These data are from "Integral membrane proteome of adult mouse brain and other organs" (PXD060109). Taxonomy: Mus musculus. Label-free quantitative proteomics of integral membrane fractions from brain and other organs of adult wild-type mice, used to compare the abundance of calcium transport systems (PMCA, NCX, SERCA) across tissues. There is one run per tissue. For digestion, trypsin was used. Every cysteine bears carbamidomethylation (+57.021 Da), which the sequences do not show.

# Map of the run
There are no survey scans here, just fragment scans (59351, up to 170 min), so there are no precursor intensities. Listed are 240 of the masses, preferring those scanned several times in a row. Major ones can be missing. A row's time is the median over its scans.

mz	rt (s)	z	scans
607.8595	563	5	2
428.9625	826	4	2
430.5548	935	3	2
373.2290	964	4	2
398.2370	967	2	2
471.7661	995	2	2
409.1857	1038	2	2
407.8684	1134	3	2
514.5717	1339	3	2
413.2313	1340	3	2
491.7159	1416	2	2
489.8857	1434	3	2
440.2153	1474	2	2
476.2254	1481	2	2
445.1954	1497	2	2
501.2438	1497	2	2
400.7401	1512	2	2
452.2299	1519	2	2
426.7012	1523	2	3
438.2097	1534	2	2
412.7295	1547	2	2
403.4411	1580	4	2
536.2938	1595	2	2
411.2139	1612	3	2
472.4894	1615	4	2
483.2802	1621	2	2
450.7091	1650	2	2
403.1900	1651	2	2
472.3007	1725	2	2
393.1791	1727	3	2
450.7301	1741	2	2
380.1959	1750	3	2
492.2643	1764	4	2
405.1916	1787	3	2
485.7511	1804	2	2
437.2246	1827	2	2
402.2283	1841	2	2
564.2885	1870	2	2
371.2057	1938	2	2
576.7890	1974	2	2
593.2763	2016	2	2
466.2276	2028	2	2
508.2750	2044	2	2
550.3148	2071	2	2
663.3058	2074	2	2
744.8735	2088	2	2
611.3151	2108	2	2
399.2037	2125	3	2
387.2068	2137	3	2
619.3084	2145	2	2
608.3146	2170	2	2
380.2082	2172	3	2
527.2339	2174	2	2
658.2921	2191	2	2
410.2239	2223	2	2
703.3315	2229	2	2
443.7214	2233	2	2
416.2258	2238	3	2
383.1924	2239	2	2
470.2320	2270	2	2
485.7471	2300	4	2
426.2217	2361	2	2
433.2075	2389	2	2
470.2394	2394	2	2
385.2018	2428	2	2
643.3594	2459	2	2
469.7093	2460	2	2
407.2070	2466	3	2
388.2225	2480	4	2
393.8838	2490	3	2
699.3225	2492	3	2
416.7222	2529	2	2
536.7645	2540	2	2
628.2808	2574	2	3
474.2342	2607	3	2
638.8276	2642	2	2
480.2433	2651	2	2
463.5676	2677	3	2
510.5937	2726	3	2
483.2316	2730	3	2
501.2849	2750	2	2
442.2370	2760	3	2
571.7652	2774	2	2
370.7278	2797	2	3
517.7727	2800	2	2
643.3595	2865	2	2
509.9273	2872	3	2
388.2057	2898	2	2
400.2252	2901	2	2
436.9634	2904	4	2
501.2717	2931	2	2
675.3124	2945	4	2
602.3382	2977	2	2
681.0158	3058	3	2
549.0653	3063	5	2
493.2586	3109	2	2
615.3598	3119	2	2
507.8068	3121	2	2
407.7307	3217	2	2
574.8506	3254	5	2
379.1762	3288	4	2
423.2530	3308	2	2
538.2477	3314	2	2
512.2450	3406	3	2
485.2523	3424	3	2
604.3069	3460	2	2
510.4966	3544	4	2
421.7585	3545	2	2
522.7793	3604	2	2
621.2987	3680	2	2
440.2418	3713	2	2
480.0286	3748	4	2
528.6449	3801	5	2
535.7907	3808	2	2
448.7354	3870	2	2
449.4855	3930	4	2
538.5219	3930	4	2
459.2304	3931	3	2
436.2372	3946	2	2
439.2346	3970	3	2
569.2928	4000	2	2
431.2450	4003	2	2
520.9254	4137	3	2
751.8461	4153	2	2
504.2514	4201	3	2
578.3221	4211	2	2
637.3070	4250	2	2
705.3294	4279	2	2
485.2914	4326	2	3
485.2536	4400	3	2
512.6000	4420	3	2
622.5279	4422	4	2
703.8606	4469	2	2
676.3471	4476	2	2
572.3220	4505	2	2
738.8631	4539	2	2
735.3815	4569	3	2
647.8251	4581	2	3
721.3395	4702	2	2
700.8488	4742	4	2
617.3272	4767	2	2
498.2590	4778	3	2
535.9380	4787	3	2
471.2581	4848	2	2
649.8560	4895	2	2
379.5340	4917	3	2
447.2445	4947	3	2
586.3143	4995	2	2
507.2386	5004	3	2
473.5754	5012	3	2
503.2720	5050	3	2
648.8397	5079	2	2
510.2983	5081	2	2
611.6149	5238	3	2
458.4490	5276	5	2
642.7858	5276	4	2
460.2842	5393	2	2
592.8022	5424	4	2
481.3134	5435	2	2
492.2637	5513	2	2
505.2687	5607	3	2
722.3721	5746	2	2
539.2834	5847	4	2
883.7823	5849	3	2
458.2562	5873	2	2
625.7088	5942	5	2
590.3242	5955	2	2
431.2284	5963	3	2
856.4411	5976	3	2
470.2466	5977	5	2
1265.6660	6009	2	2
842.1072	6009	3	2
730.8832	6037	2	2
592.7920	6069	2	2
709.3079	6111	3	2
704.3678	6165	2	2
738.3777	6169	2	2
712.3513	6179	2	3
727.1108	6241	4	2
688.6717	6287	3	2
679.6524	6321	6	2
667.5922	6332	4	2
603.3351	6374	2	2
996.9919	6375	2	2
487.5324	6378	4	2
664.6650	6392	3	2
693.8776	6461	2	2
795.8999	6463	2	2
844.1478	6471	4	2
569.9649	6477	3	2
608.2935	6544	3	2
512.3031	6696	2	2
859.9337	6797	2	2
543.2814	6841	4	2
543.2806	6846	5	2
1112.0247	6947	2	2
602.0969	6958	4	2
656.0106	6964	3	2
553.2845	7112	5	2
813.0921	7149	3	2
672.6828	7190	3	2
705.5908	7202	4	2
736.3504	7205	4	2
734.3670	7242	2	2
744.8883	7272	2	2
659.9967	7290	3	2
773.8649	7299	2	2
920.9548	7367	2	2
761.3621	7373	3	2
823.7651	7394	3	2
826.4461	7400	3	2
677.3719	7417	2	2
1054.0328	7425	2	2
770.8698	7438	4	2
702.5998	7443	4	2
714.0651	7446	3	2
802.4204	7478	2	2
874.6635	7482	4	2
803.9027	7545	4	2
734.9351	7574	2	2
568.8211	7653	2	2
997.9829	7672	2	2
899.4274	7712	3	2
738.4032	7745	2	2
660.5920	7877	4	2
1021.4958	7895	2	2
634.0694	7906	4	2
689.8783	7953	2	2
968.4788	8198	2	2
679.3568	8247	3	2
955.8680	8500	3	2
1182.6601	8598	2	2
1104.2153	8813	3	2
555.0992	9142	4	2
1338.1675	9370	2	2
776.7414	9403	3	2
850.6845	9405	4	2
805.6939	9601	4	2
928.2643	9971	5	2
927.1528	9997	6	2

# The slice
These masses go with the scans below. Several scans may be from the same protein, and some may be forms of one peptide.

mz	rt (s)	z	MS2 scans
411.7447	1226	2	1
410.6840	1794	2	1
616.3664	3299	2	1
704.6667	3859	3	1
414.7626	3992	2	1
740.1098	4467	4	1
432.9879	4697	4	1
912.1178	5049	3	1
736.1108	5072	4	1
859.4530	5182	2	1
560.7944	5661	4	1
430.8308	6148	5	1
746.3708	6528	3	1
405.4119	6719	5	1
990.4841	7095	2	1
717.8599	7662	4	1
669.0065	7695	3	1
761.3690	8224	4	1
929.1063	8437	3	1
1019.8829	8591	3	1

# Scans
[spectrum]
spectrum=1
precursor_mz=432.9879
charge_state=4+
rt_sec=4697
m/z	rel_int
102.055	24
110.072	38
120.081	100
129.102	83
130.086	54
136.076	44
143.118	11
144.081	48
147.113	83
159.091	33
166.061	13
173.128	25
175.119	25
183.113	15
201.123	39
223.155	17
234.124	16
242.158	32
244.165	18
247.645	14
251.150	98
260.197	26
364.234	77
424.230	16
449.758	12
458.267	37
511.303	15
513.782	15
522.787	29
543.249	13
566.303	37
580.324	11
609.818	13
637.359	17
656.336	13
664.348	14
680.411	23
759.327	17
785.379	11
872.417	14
Suggested sequence: LHLFSSEQREEIIK
Confidence in the match: confident, 99%
Assigned peaks: {"147.113": "y1", "260.197": "y2", "458.267": "y7(2+)", "522.787": "y8(2+)", "566.303": "y9(2+)", "609.818": "y10(2+)", "251.150": "b2", "364.234": "b3", "511.303": "b4", "129.102": "y1-H2O", "130.086": "y1-NH3", "449.758": "y7-NH3(2+)", "513.782": "y8-H2O(2+)", "580.324": "b5-H2O", "223.155": "a2", "543.249": "int EQRE", "102.055": "imm E", "110.072": "imm H", "120.081": "imm F"}

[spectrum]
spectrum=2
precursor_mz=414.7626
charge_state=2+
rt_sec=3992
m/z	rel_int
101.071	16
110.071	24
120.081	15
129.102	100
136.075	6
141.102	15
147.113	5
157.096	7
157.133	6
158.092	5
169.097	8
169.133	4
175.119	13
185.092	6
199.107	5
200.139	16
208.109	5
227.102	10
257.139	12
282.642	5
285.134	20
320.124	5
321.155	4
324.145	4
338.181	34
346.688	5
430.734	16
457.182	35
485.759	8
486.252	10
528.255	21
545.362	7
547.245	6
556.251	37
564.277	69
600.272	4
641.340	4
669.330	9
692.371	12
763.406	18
Suggested sequence: SPVLATKL
Confidence in the match: probable, 90%
Assigned peaks: {"545.362": "y5", "185.092": "b2", "157.096": "a2"}
Looks chimeric with: HFGDVLQPAKPEYR (4+), giving y1 175.119, b2 285.134, y2 338.181, b4 457.182, b5 556.251, y4 564.277, y5 692.371, y6 763.406

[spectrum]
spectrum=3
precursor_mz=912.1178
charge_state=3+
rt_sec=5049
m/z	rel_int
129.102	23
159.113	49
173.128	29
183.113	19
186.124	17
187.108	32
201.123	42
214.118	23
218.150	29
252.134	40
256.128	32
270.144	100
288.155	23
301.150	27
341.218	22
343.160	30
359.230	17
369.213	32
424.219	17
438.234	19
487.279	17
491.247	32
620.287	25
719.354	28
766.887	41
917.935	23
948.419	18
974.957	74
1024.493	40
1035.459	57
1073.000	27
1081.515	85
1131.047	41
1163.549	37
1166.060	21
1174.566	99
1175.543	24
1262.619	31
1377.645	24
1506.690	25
Suggested sequence: ISSVSVNVNTNLEDVKSNDVEGSEAK
Confidence in the match: confident, 99%
Assigned peaks: {"218.150": "y2", "491.247": "y5", "620.287": "y6", "719.354": "y7", "948.419": "y9", "1035.459": "y10", "1163.549": "y11", "1262.619": "y12", "1377.645": "y13", "1506.690": "y14", "917.935": "y17(2+)", "974.957": "y18(2+)", "1024.493": "y19(2+)", "1081.515": "y20(2+)", "1131.047": "y21(2+)", "1174.566": "y22(2+)", "201.123": "b2", "288.155": "b3", "129.102": "y1-H2O", "1073.000": "y20-NH3(2+)", "1166.060": "y22-NH3(2+)", "183.113": "b2-H2O", "270.144": "b3-H2O", "369.213": "b4-H2O", "173.128": "a2", "159.113": "int SV-CO", "186.124": "int VN-CO", "187.108": "int SV", "214.118": "int VN", "301.150": "int SVN"}

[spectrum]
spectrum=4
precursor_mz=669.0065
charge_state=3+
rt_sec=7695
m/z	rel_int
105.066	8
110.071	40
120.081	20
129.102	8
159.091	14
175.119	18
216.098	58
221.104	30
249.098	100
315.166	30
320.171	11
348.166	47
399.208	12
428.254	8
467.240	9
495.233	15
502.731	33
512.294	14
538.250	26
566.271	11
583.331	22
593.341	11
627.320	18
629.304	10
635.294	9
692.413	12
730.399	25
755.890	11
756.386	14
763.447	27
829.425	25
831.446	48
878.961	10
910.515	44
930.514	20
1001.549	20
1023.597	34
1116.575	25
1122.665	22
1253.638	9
Suggested sequence: [Gln->pyro-Glu]-QHVFASVHDAVTFALSHR
Confidence in the match: confident, 99%
Assigned peaks: {"175.119": "y1", "399.208": "y3", "512.294": "y4", "583.331": "y5", "730.399": "y6", "831.446": "y7", "930.514": "y8", "1001.549": "y9", "1116.575": "y10", "1253.638": "y11", "627.320": "y11(2+)", "755.890": "y14(2+)", "829.425": "y15(2+)", "878.961": "y16(2+)", "249.098": "b2", "348.166": "b3", "495.233": "b4", "566.271": "b5", "502.731": "b9(2+)", "538.250": "b10(2+)", "635.294": "b6-H2O", "629.304": "b12-H2O(2+)", "221.104": "a2", "320.171": "a3", "467.240": "a4", "110.071": "imm H", "120.081": "imm F", "756.386": "y14(2+) isotope"}
Looks chimeric with: SQVLFAVVFTAR (2+), giving b2 216.098, b3 315.166, y5 593.341, y6 692.413, y7 763.447, y8 910.515, y9 1023.597, y10 1122.665

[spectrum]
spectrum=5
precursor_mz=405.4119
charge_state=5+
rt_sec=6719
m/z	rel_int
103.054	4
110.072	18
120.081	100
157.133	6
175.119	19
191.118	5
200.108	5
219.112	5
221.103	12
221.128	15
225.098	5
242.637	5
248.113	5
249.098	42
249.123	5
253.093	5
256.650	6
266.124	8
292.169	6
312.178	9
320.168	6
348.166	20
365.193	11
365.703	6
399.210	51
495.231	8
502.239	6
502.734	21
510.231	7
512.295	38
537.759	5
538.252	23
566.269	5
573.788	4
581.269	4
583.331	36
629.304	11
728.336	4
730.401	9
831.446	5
Suggested sequence: QHVFASVHDAVTFALSHR via the M+1 peak
Confidence in the match: confident, 99%
Assigned peaks: {"175.119": "y1", "312.178": "y2", "399.210": "y3", "200.108": "y3(2+)", "512.295": "y4", "256.650": "y4(2+)", "583.331": "y5", "292.169": "y5(2+)", "730.401": "y6", "365.703": "y6(2+)", "831.446": "y7", "266.124": "b2", "365.193": "b3", "248.113": "b2-H2O", "249.098": "b2-NH3", "348.166": "b3-NH3", "495.231": "b4-NH3", "566.269": "b5-NH3", "502.239": "b9-H2O(2+)", "502.734": "b9-NH3(2+)", "537.759": "b10-H2O(2+)", "538.252": "b10-NH3(2+)", "191.118": "int FA-CO", "219.112": "int FA", "221.128": "int TF-CO", "225.098": "int SH", "249.123": "int TF", "253.093": "int HD", "110.072": "imm H", "120.081": "imm F"}

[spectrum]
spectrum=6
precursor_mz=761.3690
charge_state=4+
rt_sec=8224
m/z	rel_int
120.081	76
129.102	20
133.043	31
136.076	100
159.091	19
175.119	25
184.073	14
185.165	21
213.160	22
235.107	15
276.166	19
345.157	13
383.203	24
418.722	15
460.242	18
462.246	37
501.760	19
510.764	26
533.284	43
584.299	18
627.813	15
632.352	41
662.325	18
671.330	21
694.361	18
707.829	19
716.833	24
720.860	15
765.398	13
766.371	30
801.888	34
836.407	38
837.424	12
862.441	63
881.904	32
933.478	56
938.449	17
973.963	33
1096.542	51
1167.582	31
Suggested sequence: TRDHAIAATTFSCVACLAYATEVAWTR
Confidence in the match: confident, 99%
Assigned peaks: {"175.119": "y1", "276.166": "y2", "462.246": "y3", "533.284": "y4", "632.352": "y5", "862.441": "y7", "933.478": "y8", "1096.542": "y9", "1167.582": "y10", "584.299": "y10(2+)", "694.361": "b6", "765.398": "b7", "383.203": "b7(2+)", "418.722": "b8(2+)", "716.833": "b13(2+)", "766.371": "b14(2+)", "801.888": "b15(2+)", "881.904": "b16(2+)", "938.449": "b17(2+)", "973.963": "b18(2+)", "460.242": "b9-H2O(2+)", "510.764": "b10-H2O(2+)", "627.813": "b12-H2O(2+)", "707.829": "b13-H2O(2+)", "235.107": "int FS", "345.157": "int ACL", "120.081": "imm F", "133.043": "imm C(cam)", "136.076": "imm Y", "159.091": "imm W"}

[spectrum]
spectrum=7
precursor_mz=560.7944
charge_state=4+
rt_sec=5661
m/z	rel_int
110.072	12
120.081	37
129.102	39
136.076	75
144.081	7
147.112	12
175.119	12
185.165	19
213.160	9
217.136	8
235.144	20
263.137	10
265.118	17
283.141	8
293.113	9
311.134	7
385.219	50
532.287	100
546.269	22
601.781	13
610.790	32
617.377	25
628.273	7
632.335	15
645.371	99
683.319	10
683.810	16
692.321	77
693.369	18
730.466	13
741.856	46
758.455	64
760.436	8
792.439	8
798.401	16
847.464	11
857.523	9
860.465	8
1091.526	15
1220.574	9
Suggested sequence: no confident match

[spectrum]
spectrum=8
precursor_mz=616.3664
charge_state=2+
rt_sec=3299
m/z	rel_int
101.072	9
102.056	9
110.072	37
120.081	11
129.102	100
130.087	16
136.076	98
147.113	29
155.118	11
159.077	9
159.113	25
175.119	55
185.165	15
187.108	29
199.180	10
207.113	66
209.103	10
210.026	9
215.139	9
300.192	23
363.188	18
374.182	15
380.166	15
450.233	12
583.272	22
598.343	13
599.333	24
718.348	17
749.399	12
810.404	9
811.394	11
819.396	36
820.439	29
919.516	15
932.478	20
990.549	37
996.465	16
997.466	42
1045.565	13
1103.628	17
Suggested sequence: KLAVASATETLK
Confidence in the match: confident, 99%
Assigned peaks: {"147.113": "y1", "749.399": "y7", "820.439": "y8", "919.516": "y9", "990.549": "y10", "1103.628": "y11", "129.102": "y1-H2O", "130.087": "y1-NH3", "102.056": "imm E"}

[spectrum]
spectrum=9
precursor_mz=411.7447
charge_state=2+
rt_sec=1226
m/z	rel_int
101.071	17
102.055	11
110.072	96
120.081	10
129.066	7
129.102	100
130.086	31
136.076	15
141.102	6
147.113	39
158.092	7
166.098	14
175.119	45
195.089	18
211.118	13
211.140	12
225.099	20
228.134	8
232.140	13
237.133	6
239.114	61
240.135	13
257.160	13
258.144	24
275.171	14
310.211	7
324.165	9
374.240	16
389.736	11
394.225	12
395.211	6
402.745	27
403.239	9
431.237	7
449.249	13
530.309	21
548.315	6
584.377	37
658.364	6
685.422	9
Suggested sequence: unassigned

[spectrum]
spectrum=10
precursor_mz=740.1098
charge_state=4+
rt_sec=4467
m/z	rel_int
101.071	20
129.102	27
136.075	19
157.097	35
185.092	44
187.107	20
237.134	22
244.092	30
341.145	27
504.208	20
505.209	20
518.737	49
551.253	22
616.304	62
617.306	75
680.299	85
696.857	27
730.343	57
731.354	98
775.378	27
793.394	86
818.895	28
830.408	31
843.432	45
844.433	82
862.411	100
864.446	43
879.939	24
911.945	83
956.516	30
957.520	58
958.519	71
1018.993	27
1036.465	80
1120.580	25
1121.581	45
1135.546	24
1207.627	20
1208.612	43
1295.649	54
Suggested sequence: VHQGEELQDVVSSNQEDAKAPTM[Oxidation]TSLK
Confidence in the match: probable, 90%
Assigned peaks: {"864.446": "y8", "775.378": "y14(2+)", "818.895": "y15(2+)", "862.411": "y16(2+)", "911.945": "y17(2+)", "1018.993": "y19(2+)", "237.134": "b2", "551.253": "b5", "680.299": "b6", "1036.465": "b9", "518.737": "b9(2+)", "1135.546": "b10", "129.102": "y1-H2O", "830.408": "y16-CH4SO(2+)", "101.071": "imm Q"}
Looks chimeric with: SPSSYLLNPQSER (2+), giving b2 185.092, y5 616.304, y6 730.343, y7 843.432, y8 956.516

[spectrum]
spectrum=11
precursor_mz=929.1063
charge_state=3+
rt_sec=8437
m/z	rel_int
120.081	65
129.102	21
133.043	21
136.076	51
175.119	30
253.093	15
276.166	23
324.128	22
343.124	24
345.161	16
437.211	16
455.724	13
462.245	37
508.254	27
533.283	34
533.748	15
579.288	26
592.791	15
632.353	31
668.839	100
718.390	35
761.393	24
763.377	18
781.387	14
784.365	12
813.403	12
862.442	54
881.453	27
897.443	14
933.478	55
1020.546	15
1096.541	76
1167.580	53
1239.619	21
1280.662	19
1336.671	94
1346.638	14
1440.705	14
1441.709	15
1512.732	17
Relative to scan 6, the neutral mass is about 257.15 Da lighter. Shared peaks include that scan's y2, y3, y4, y5, y7, y8, y9 and y10. Moved by the same mass: that scan's b6 to 437.211 (b4 here), b7 to 508.254 (b5 here).
Suggested sequence: DHAIAATTFSCVACLAYATEVAWTR
Confidence in the match: confident, 99%
Assigned peaks: {"175.119": "y1", "276.166": "y2", "462.245": "y3", "533.283": "y4", "632.353": "y5", "761.393": "y6", "862.442": "y7", "933.478": "y8", "1096.541": "y9", "1167.580": "y10", "1280.662": "y11", "1440.705": "y12", "253.093": "b2", "324.128": "b3", "437.211": "b4", "508.254": "b5", "579.288": "b6", "781.387": "b8", "763.377": "b8-H2O", "455.724": "b9-H2O(2+)", "345.161": "int ACL", "120.081": "imm F", "133.043": "imm C(cam)", "136.076": "imm Y", "1441.709": "y12 isotope"}

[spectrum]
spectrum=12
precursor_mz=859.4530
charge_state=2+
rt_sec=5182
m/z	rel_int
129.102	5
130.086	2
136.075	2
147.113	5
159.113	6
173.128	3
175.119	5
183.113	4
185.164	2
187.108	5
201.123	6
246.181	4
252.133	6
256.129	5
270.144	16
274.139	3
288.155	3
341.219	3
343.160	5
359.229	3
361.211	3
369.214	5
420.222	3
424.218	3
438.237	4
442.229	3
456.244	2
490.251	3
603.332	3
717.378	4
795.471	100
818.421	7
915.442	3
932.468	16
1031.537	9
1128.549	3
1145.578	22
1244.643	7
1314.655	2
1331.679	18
Against scan 3, the neutral mass is about 1016.44 Da lighter. The peaks in common include scan 3's b2 and b3. Shifted by that mass: that scan's y11 to 147.113 (y1 here), y12 to 246.181 (y2 here), y13 to 361.211 (y3 here), y14 to 490.251 (y4 here).
Suggested sequence: ISSVSVNVNTNLEDVK
Confidence in the match: confident, 99%
Assigned peaks: {"147.113": "y1", "246.181": "y2", "361.211": "y3", "490.251": "y4", "603.332": "y5", "717.378": "y6", "818.421": "y7", "932.468": "y8", "1031.537": "y9", "1145.578": "y10", "1244.643": "y11", "1331.679": "y12", "201.123": "b2", "288.155": "b3", "129.102": "y1-H2O", "130.086": "y1-NH3", "915.442": "y8-NH3", "1128.549": "y10-NH3", "1314.655": "y12-NH3", "183.113": "b2-H2O", "270.144": "b3-H2O", "369.214": "b4-H2O", "456.244": "b5-H2O", "173.128": "a2", "159.113": "int SV-CO", "187.108": "int SV", "256.129": "int SSV-H2O", "274.139": "int SSV"}

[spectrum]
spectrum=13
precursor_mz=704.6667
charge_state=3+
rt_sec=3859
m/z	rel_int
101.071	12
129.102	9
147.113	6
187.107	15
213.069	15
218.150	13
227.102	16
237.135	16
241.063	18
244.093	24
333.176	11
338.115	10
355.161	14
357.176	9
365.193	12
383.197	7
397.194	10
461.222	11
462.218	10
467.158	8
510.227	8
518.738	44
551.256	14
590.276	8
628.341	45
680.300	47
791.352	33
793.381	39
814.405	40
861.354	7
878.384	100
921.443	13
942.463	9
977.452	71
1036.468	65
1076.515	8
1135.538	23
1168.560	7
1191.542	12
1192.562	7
Against scan 10, this peptide measures about 845.43 Da lighter. Recurring here: scan 10's b2, b5, b6, b9, b9(2+) and b10.
Suggested sequence: VHQGEELQDVVSSNQEDAK
Confidence in the match: confident, 99%
Assigned peaks: {"147.113": "y1", "218.150": "y2", "333.176": "y3", "462.218": "y4", "590.276": "y5", "791.352": "y7", "878.384": "y8", "977.452": "y9", "1076.515": "y10", "1191.542": "y11", "237.135": "b2", "365.193": "b3", "551.256": "b5", "680.300": "b6", "793.381": "b7", "397.194": "b7(2+)", "921.443": "b8", "461.222": "b8(2+)", "1036.468": "b9", "518.738": "b9(2+)", "1135.538": "b10", "129.102": "y1-H2O", "861.354": "y8-NH3", "510.227": "b9-NH3(2+)", "187.107": "int VS", "244.093": "int QD", "357.176": "int LQD", "101.071": "imm Q"}

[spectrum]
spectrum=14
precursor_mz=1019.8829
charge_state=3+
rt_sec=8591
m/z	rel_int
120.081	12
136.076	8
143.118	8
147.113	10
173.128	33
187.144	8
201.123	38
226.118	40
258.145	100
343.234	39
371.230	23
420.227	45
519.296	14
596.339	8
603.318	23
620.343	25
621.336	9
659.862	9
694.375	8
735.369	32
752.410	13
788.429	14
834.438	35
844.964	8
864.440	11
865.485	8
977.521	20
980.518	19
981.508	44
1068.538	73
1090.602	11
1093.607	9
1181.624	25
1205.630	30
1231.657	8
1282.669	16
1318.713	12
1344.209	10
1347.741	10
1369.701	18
Suggested sequence: SLGLPQPGFHSLILDLSTLSFVDTVCIK
Confidence in the match: confident, 99%
Assigned peaks: {"147.113": "y1", "420.227": "y3", "519.296": "y4", "620.343": "y5", "735.369": "y6", "834.438": "y7", "981.508": "y8", "1068.538": "y9", "1181.624": "y10", "1282.669": "y11", "1369.701": "y12", "1231.657": "y22(2+)", "1344.209": "y24(2+)", "201.123": "b2", "258.145": "b3", "371.230": "b4", "596.339": "b6", "1347.741": "b13", "788.429": "b15(2+)", "844.964": "b16(2+)", "603.318": "y5-NH3", "173.128": "a2", "343.234": "a4", "226.118": "int PQ", "120.081": "imm F"}

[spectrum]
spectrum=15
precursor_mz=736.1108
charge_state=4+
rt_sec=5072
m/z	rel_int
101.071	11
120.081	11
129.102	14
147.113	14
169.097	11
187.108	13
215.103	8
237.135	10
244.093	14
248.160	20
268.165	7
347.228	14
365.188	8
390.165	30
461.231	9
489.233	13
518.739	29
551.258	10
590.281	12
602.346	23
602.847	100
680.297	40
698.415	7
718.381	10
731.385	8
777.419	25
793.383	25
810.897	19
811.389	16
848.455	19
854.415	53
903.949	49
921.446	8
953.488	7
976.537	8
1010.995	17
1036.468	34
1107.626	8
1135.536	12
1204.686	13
Against scan 10, the neutral mass is about 16.00 Da lighter. Recurring here: that scan's b2, b5, b6, b9, b9(2+) and b10. Shifted by that mass, divided by the ion's charge: scan 10's y8 to 848.455, y15(2+) to 810.897, y16(2+) to 854.415, y17(2+) to 903.949, y19(2+) to 1010.995.
Suggested sequence: VHQGEELQDVVSSNQEDAKAPTMTSLK
Confidence in the match: confident, 99%
Assigned peaks: {"147.113": "y1", "347.228": "y3", "777.419": "y7", "848.455": "y8", "810.897": "y15(2+)", "854.415": "y16(2+)", "903.949": "y17(2+)", "953.488": "y18(2+)", "1010.995": "y19(2+)", "237.135": "b2", "551.258": "b5", "680.297": "b6", "793.383": "b7", "921.446": "b8", "1036.468": "b9", "518.739": "b9(2+)", "1135.536": "b10", "129.102": "y1-H2O", "169.097": "int AP", "187.108": "int VS", "215.103": "int DV", "244.093": "int QD", "101.071": "imm Q"}

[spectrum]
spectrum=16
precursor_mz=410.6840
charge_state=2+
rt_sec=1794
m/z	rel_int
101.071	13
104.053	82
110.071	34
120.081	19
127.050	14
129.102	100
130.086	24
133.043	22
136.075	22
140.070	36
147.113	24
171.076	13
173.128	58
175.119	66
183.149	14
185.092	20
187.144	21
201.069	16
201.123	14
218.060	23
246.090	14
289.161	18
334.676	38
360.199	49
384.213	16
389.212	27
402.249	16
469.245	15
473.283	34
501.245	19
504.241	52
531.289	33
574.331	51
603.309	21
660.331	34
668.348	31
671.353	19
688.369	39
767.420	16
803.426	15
Suggested sequence: CGVDVDR
Confidence in the match: confident, 99%
Assigned peaks: {"175.119": "y1", "389.212": "y3", "504.241": "y4", "603.309": "y5", "660.331": "y6", "218.060": "b2", "133.043": "a1"}

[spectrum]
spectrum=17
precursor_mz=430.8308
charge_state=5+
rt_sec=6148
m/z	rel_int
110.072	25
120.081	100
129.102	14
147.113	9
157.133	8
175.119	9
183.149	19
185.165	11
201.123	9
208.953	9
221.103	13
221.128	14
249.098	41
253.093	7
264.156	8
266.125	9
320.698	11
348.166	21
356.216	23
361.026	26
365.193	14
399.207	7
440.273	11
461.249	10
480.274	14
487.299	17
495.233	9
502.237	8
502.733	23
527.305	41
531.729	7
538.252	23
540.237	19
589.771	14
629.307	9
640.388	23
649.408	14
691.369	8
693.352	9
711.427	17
Suggested sequence: QHVFASVHDAVTFALSHRK
Confidence in the match: confident, 99%
Assigned peaks: {"147.113": "y1", "440.273": "y3", "527.305": "y4", "264.156": "y4(2+)", "640.388": "y5", "320.698": "y5(2+)", "711.427": "y6", "356.216": "y6(2+)", "480.274": "y8(2+)", "691.369": "y12(2+)", "461.249": "y12(3+)", "266.125": "b2", "365.193": "b3", "129.102": "y1-H2O", "249.098": "b2-NH3", "348.166": "b3-NH3", "495.233": "b4-NH3", "502.237": "b9-H2O(2+)", "502.733": "b9-NH3(2+)", "538.252": "b10-NH3(2+)", "201.123": "int VT", "253.093": "int HD", "110.072": "imm H", "120.081": "imm F"}

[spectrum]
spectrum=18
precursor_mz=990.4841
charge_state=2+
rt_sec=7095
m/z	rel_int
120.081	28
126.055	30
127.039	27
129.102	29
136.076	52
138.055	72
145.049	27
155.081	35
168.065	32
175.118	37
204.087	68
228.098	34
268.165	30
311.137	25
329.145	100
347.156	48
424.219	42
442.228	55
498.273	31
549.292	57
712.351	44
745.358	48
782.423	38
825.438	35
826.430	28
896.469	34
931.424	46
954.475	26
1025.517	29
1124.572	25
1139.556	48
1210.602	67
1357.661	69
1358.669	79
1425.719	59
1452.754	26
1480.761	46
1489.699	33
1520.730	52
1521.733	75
Suggested sequence: SSATLYFANAELYSDSLK
Confidence in the match: confident, 99%
Assigned peaks: {"549.292": "y5", "712.351": "y6", "825.438": "y7", "954.475": "y8", "1025.517": "y9", "1139.556": "y10", "1210.602": "y11", "1357.661": "y12", "1520.730": "y13", "347.156": "b4", "129.102": "y1-H2O", "228.098": "b3-H2O", "329.145": "b4-H2O", "442.228": "b5-H2O", "311.137": "int YF", "120.081": "imm F", "136.076": "imm Y", "1358.669": "y12 isotope", "1521.733": "y13 isotope"}

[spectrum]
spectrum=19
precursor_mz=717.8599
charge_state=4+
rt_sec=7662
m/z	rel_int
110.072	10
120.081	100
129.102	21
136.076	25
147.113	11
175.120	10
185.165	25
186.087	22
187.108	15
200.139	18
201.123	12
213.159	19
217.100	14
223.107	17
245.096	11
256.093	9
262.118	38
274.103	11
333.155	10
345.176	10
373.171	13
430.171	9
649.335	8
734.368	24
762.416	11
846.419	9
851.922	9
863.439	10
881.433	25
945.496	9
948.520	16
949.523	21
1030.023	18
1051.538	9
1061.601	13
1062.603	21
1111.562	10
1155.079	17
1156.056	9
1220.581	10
Suggested sequence: FNANISYSGVLHAVTQDGLFSENKEK
Confidence in the match: probable, 90%
Assigned peaks: {"147.113": "y1", "734.368": "y6", "881.433": "y7", "1051.538": "y9", "1030.023": "y19(2+)", "1155.079": "y21(2+)", "262.118": "b2", "333.155": "b3", "851.922": "b16(2+)", "129.102": "y1-H2O", "430.171": "b4-NH3", "185.165": "int VL-CO", "186.087": "int NA", "201.123": "int IS", "213.159": "int VL", "110.072": "imm H", "120.081": "imm F", "136.076": "imm Y"}

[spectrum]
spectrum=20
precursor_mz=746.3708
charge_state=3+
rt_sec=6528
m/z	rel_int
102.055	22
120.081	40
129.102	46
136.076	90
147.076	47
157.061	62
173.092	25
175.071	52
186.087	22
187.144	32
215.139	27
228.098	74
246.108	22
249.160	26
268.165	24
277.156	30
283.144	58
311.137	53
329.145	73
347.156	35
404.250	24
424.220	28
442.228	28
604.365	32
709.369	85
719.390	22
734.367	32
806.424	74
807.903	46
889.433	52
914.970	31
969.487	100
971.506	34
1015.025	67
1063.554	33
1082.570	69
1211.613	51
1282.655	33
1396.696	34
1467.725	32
Relative to scan 18, this peptide measures about 257.14 Da heavier. Recurring here: scan 18's b4. Moved by the same mass: scan 18's y5 to 806.424 (y7 here), y6 to 969.487 (y8 here), y7 to 1082.570 (y9 here), y8 to 1211.613 (y10 here), y9 to 1282.655 (y11 here).
Suggested sequence: SSATLYFANAELYSDSLKEK
Confidence in the match: confident, 99%
Assigned peaks: {"404.250": "y3", "604.365": "y5", "719.390": "y6", "806.424": "y7", "969.487": "y8", "1082.570": "y9", "1211.613": "y10", "1282.655": "y11", "1396.696": "y12", "1467.725": "y13", "734.367": "y13(2+)", "807.903": "y14(2+)", "889.433": "y15(2+)", "175.071": "b2", "246.108": "b3", "347.156": "b4", "129.102": "y1-H2O", "157.061": "b2-H2O", "228.098": "b3-H2O", "329.145": "b4-H2O", "442.228": "b5-H2O", "147.076": "a2", "173.092": "int AT", "186.087": "int AN", "187.144": "int TL-CO", "215.139": "int TL", "249.160": "int LY-CO", "277.156": "int LY", "283.144": "int YF-CO", "311.137": "int YF", "424.220": "int LYF", "102.055": "imm E", "120.081": "imm F", "136.076": "imm Y"}

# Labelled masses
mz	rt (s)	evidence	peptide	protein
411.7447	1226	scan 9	not assigned	-
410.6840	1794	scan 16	CGVDVDR	Slc26a6
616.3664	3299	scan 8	KLAVASATETLK	Dnajc13
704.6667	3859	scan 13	VHQGEELQDVVSSNQEDAK	Slc26a6
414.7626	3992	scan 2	SPVLATKL	Slc26a6
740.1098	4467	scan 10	VHQGEELQDVVSSNQEDAKAPTM[Oxidation]TSLK	Slc26a6
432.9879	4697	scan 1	LHLFSSEQREEIIK	Dnajc13
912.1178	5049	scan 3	ISSVSVNVNTNLEDVKSNDVEGSEAK	Slc26a6
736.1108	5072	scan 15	VHQGEELQDVVSSNQEDAKAPTMTSLK	Slc26a6
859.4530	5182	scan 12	ISSVSVNVNTNLEDVK	Slc26a6
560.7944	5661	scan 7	not assigned	-
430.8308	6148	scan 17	QHVFASVHDAVTFALSHRK	Slc26a6
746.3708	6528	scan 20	SSATLYFANAELYSDSLKEK	Slc26a6
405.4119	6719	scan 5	QHVFASVHDAVTFALSHR via the M+1 peak	Slc26a6
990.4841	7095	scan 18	SSATLYFANAELYSDSLK	Slc26a6
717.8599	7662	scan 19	FNANISYSGVLHAVTQDGLFSENKEK	Dnajc13
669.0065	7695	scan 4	[Gln->pyro-Glu]-QHVFASVHDAVTFALSHR	Slc26a6
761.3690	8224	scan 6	TRDHAIAATTFSCVACLAYATEVAWTR	Myadm
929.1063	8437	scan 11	DHAIAATTFSCVACLAYATEVAWTR	Myadm
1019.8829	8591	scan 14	SLGLPQPGFHSLILDLSTLSFVDTVCIK	Slc26a6

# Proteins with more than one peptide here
- Scans 1, 8 and 19: 3 peptides of DnaJ heat shock protein family (Hsp40) member C13 (Dnajc13, D4AFX7). These scans cover residues 179-192, 377-402 and 1625-1636 of its 2248 residues.
- Scans 2, 3, 4, 5, 10, 12, 13, 14, 15, 16, 17, 18 and 20: 11 peptides of Solute carrier family 26 member 6 (Slc26a6, Q8CIW6). These scans cover residues 546-572, 606-686, 728-746 and 751-758 of its 758 residues.
- Scans 6 and 11: 2 peptides of Myeloid-associated differentiation marker (Myadm, O35682). These scans cover residues 127-153 of its 320 residues.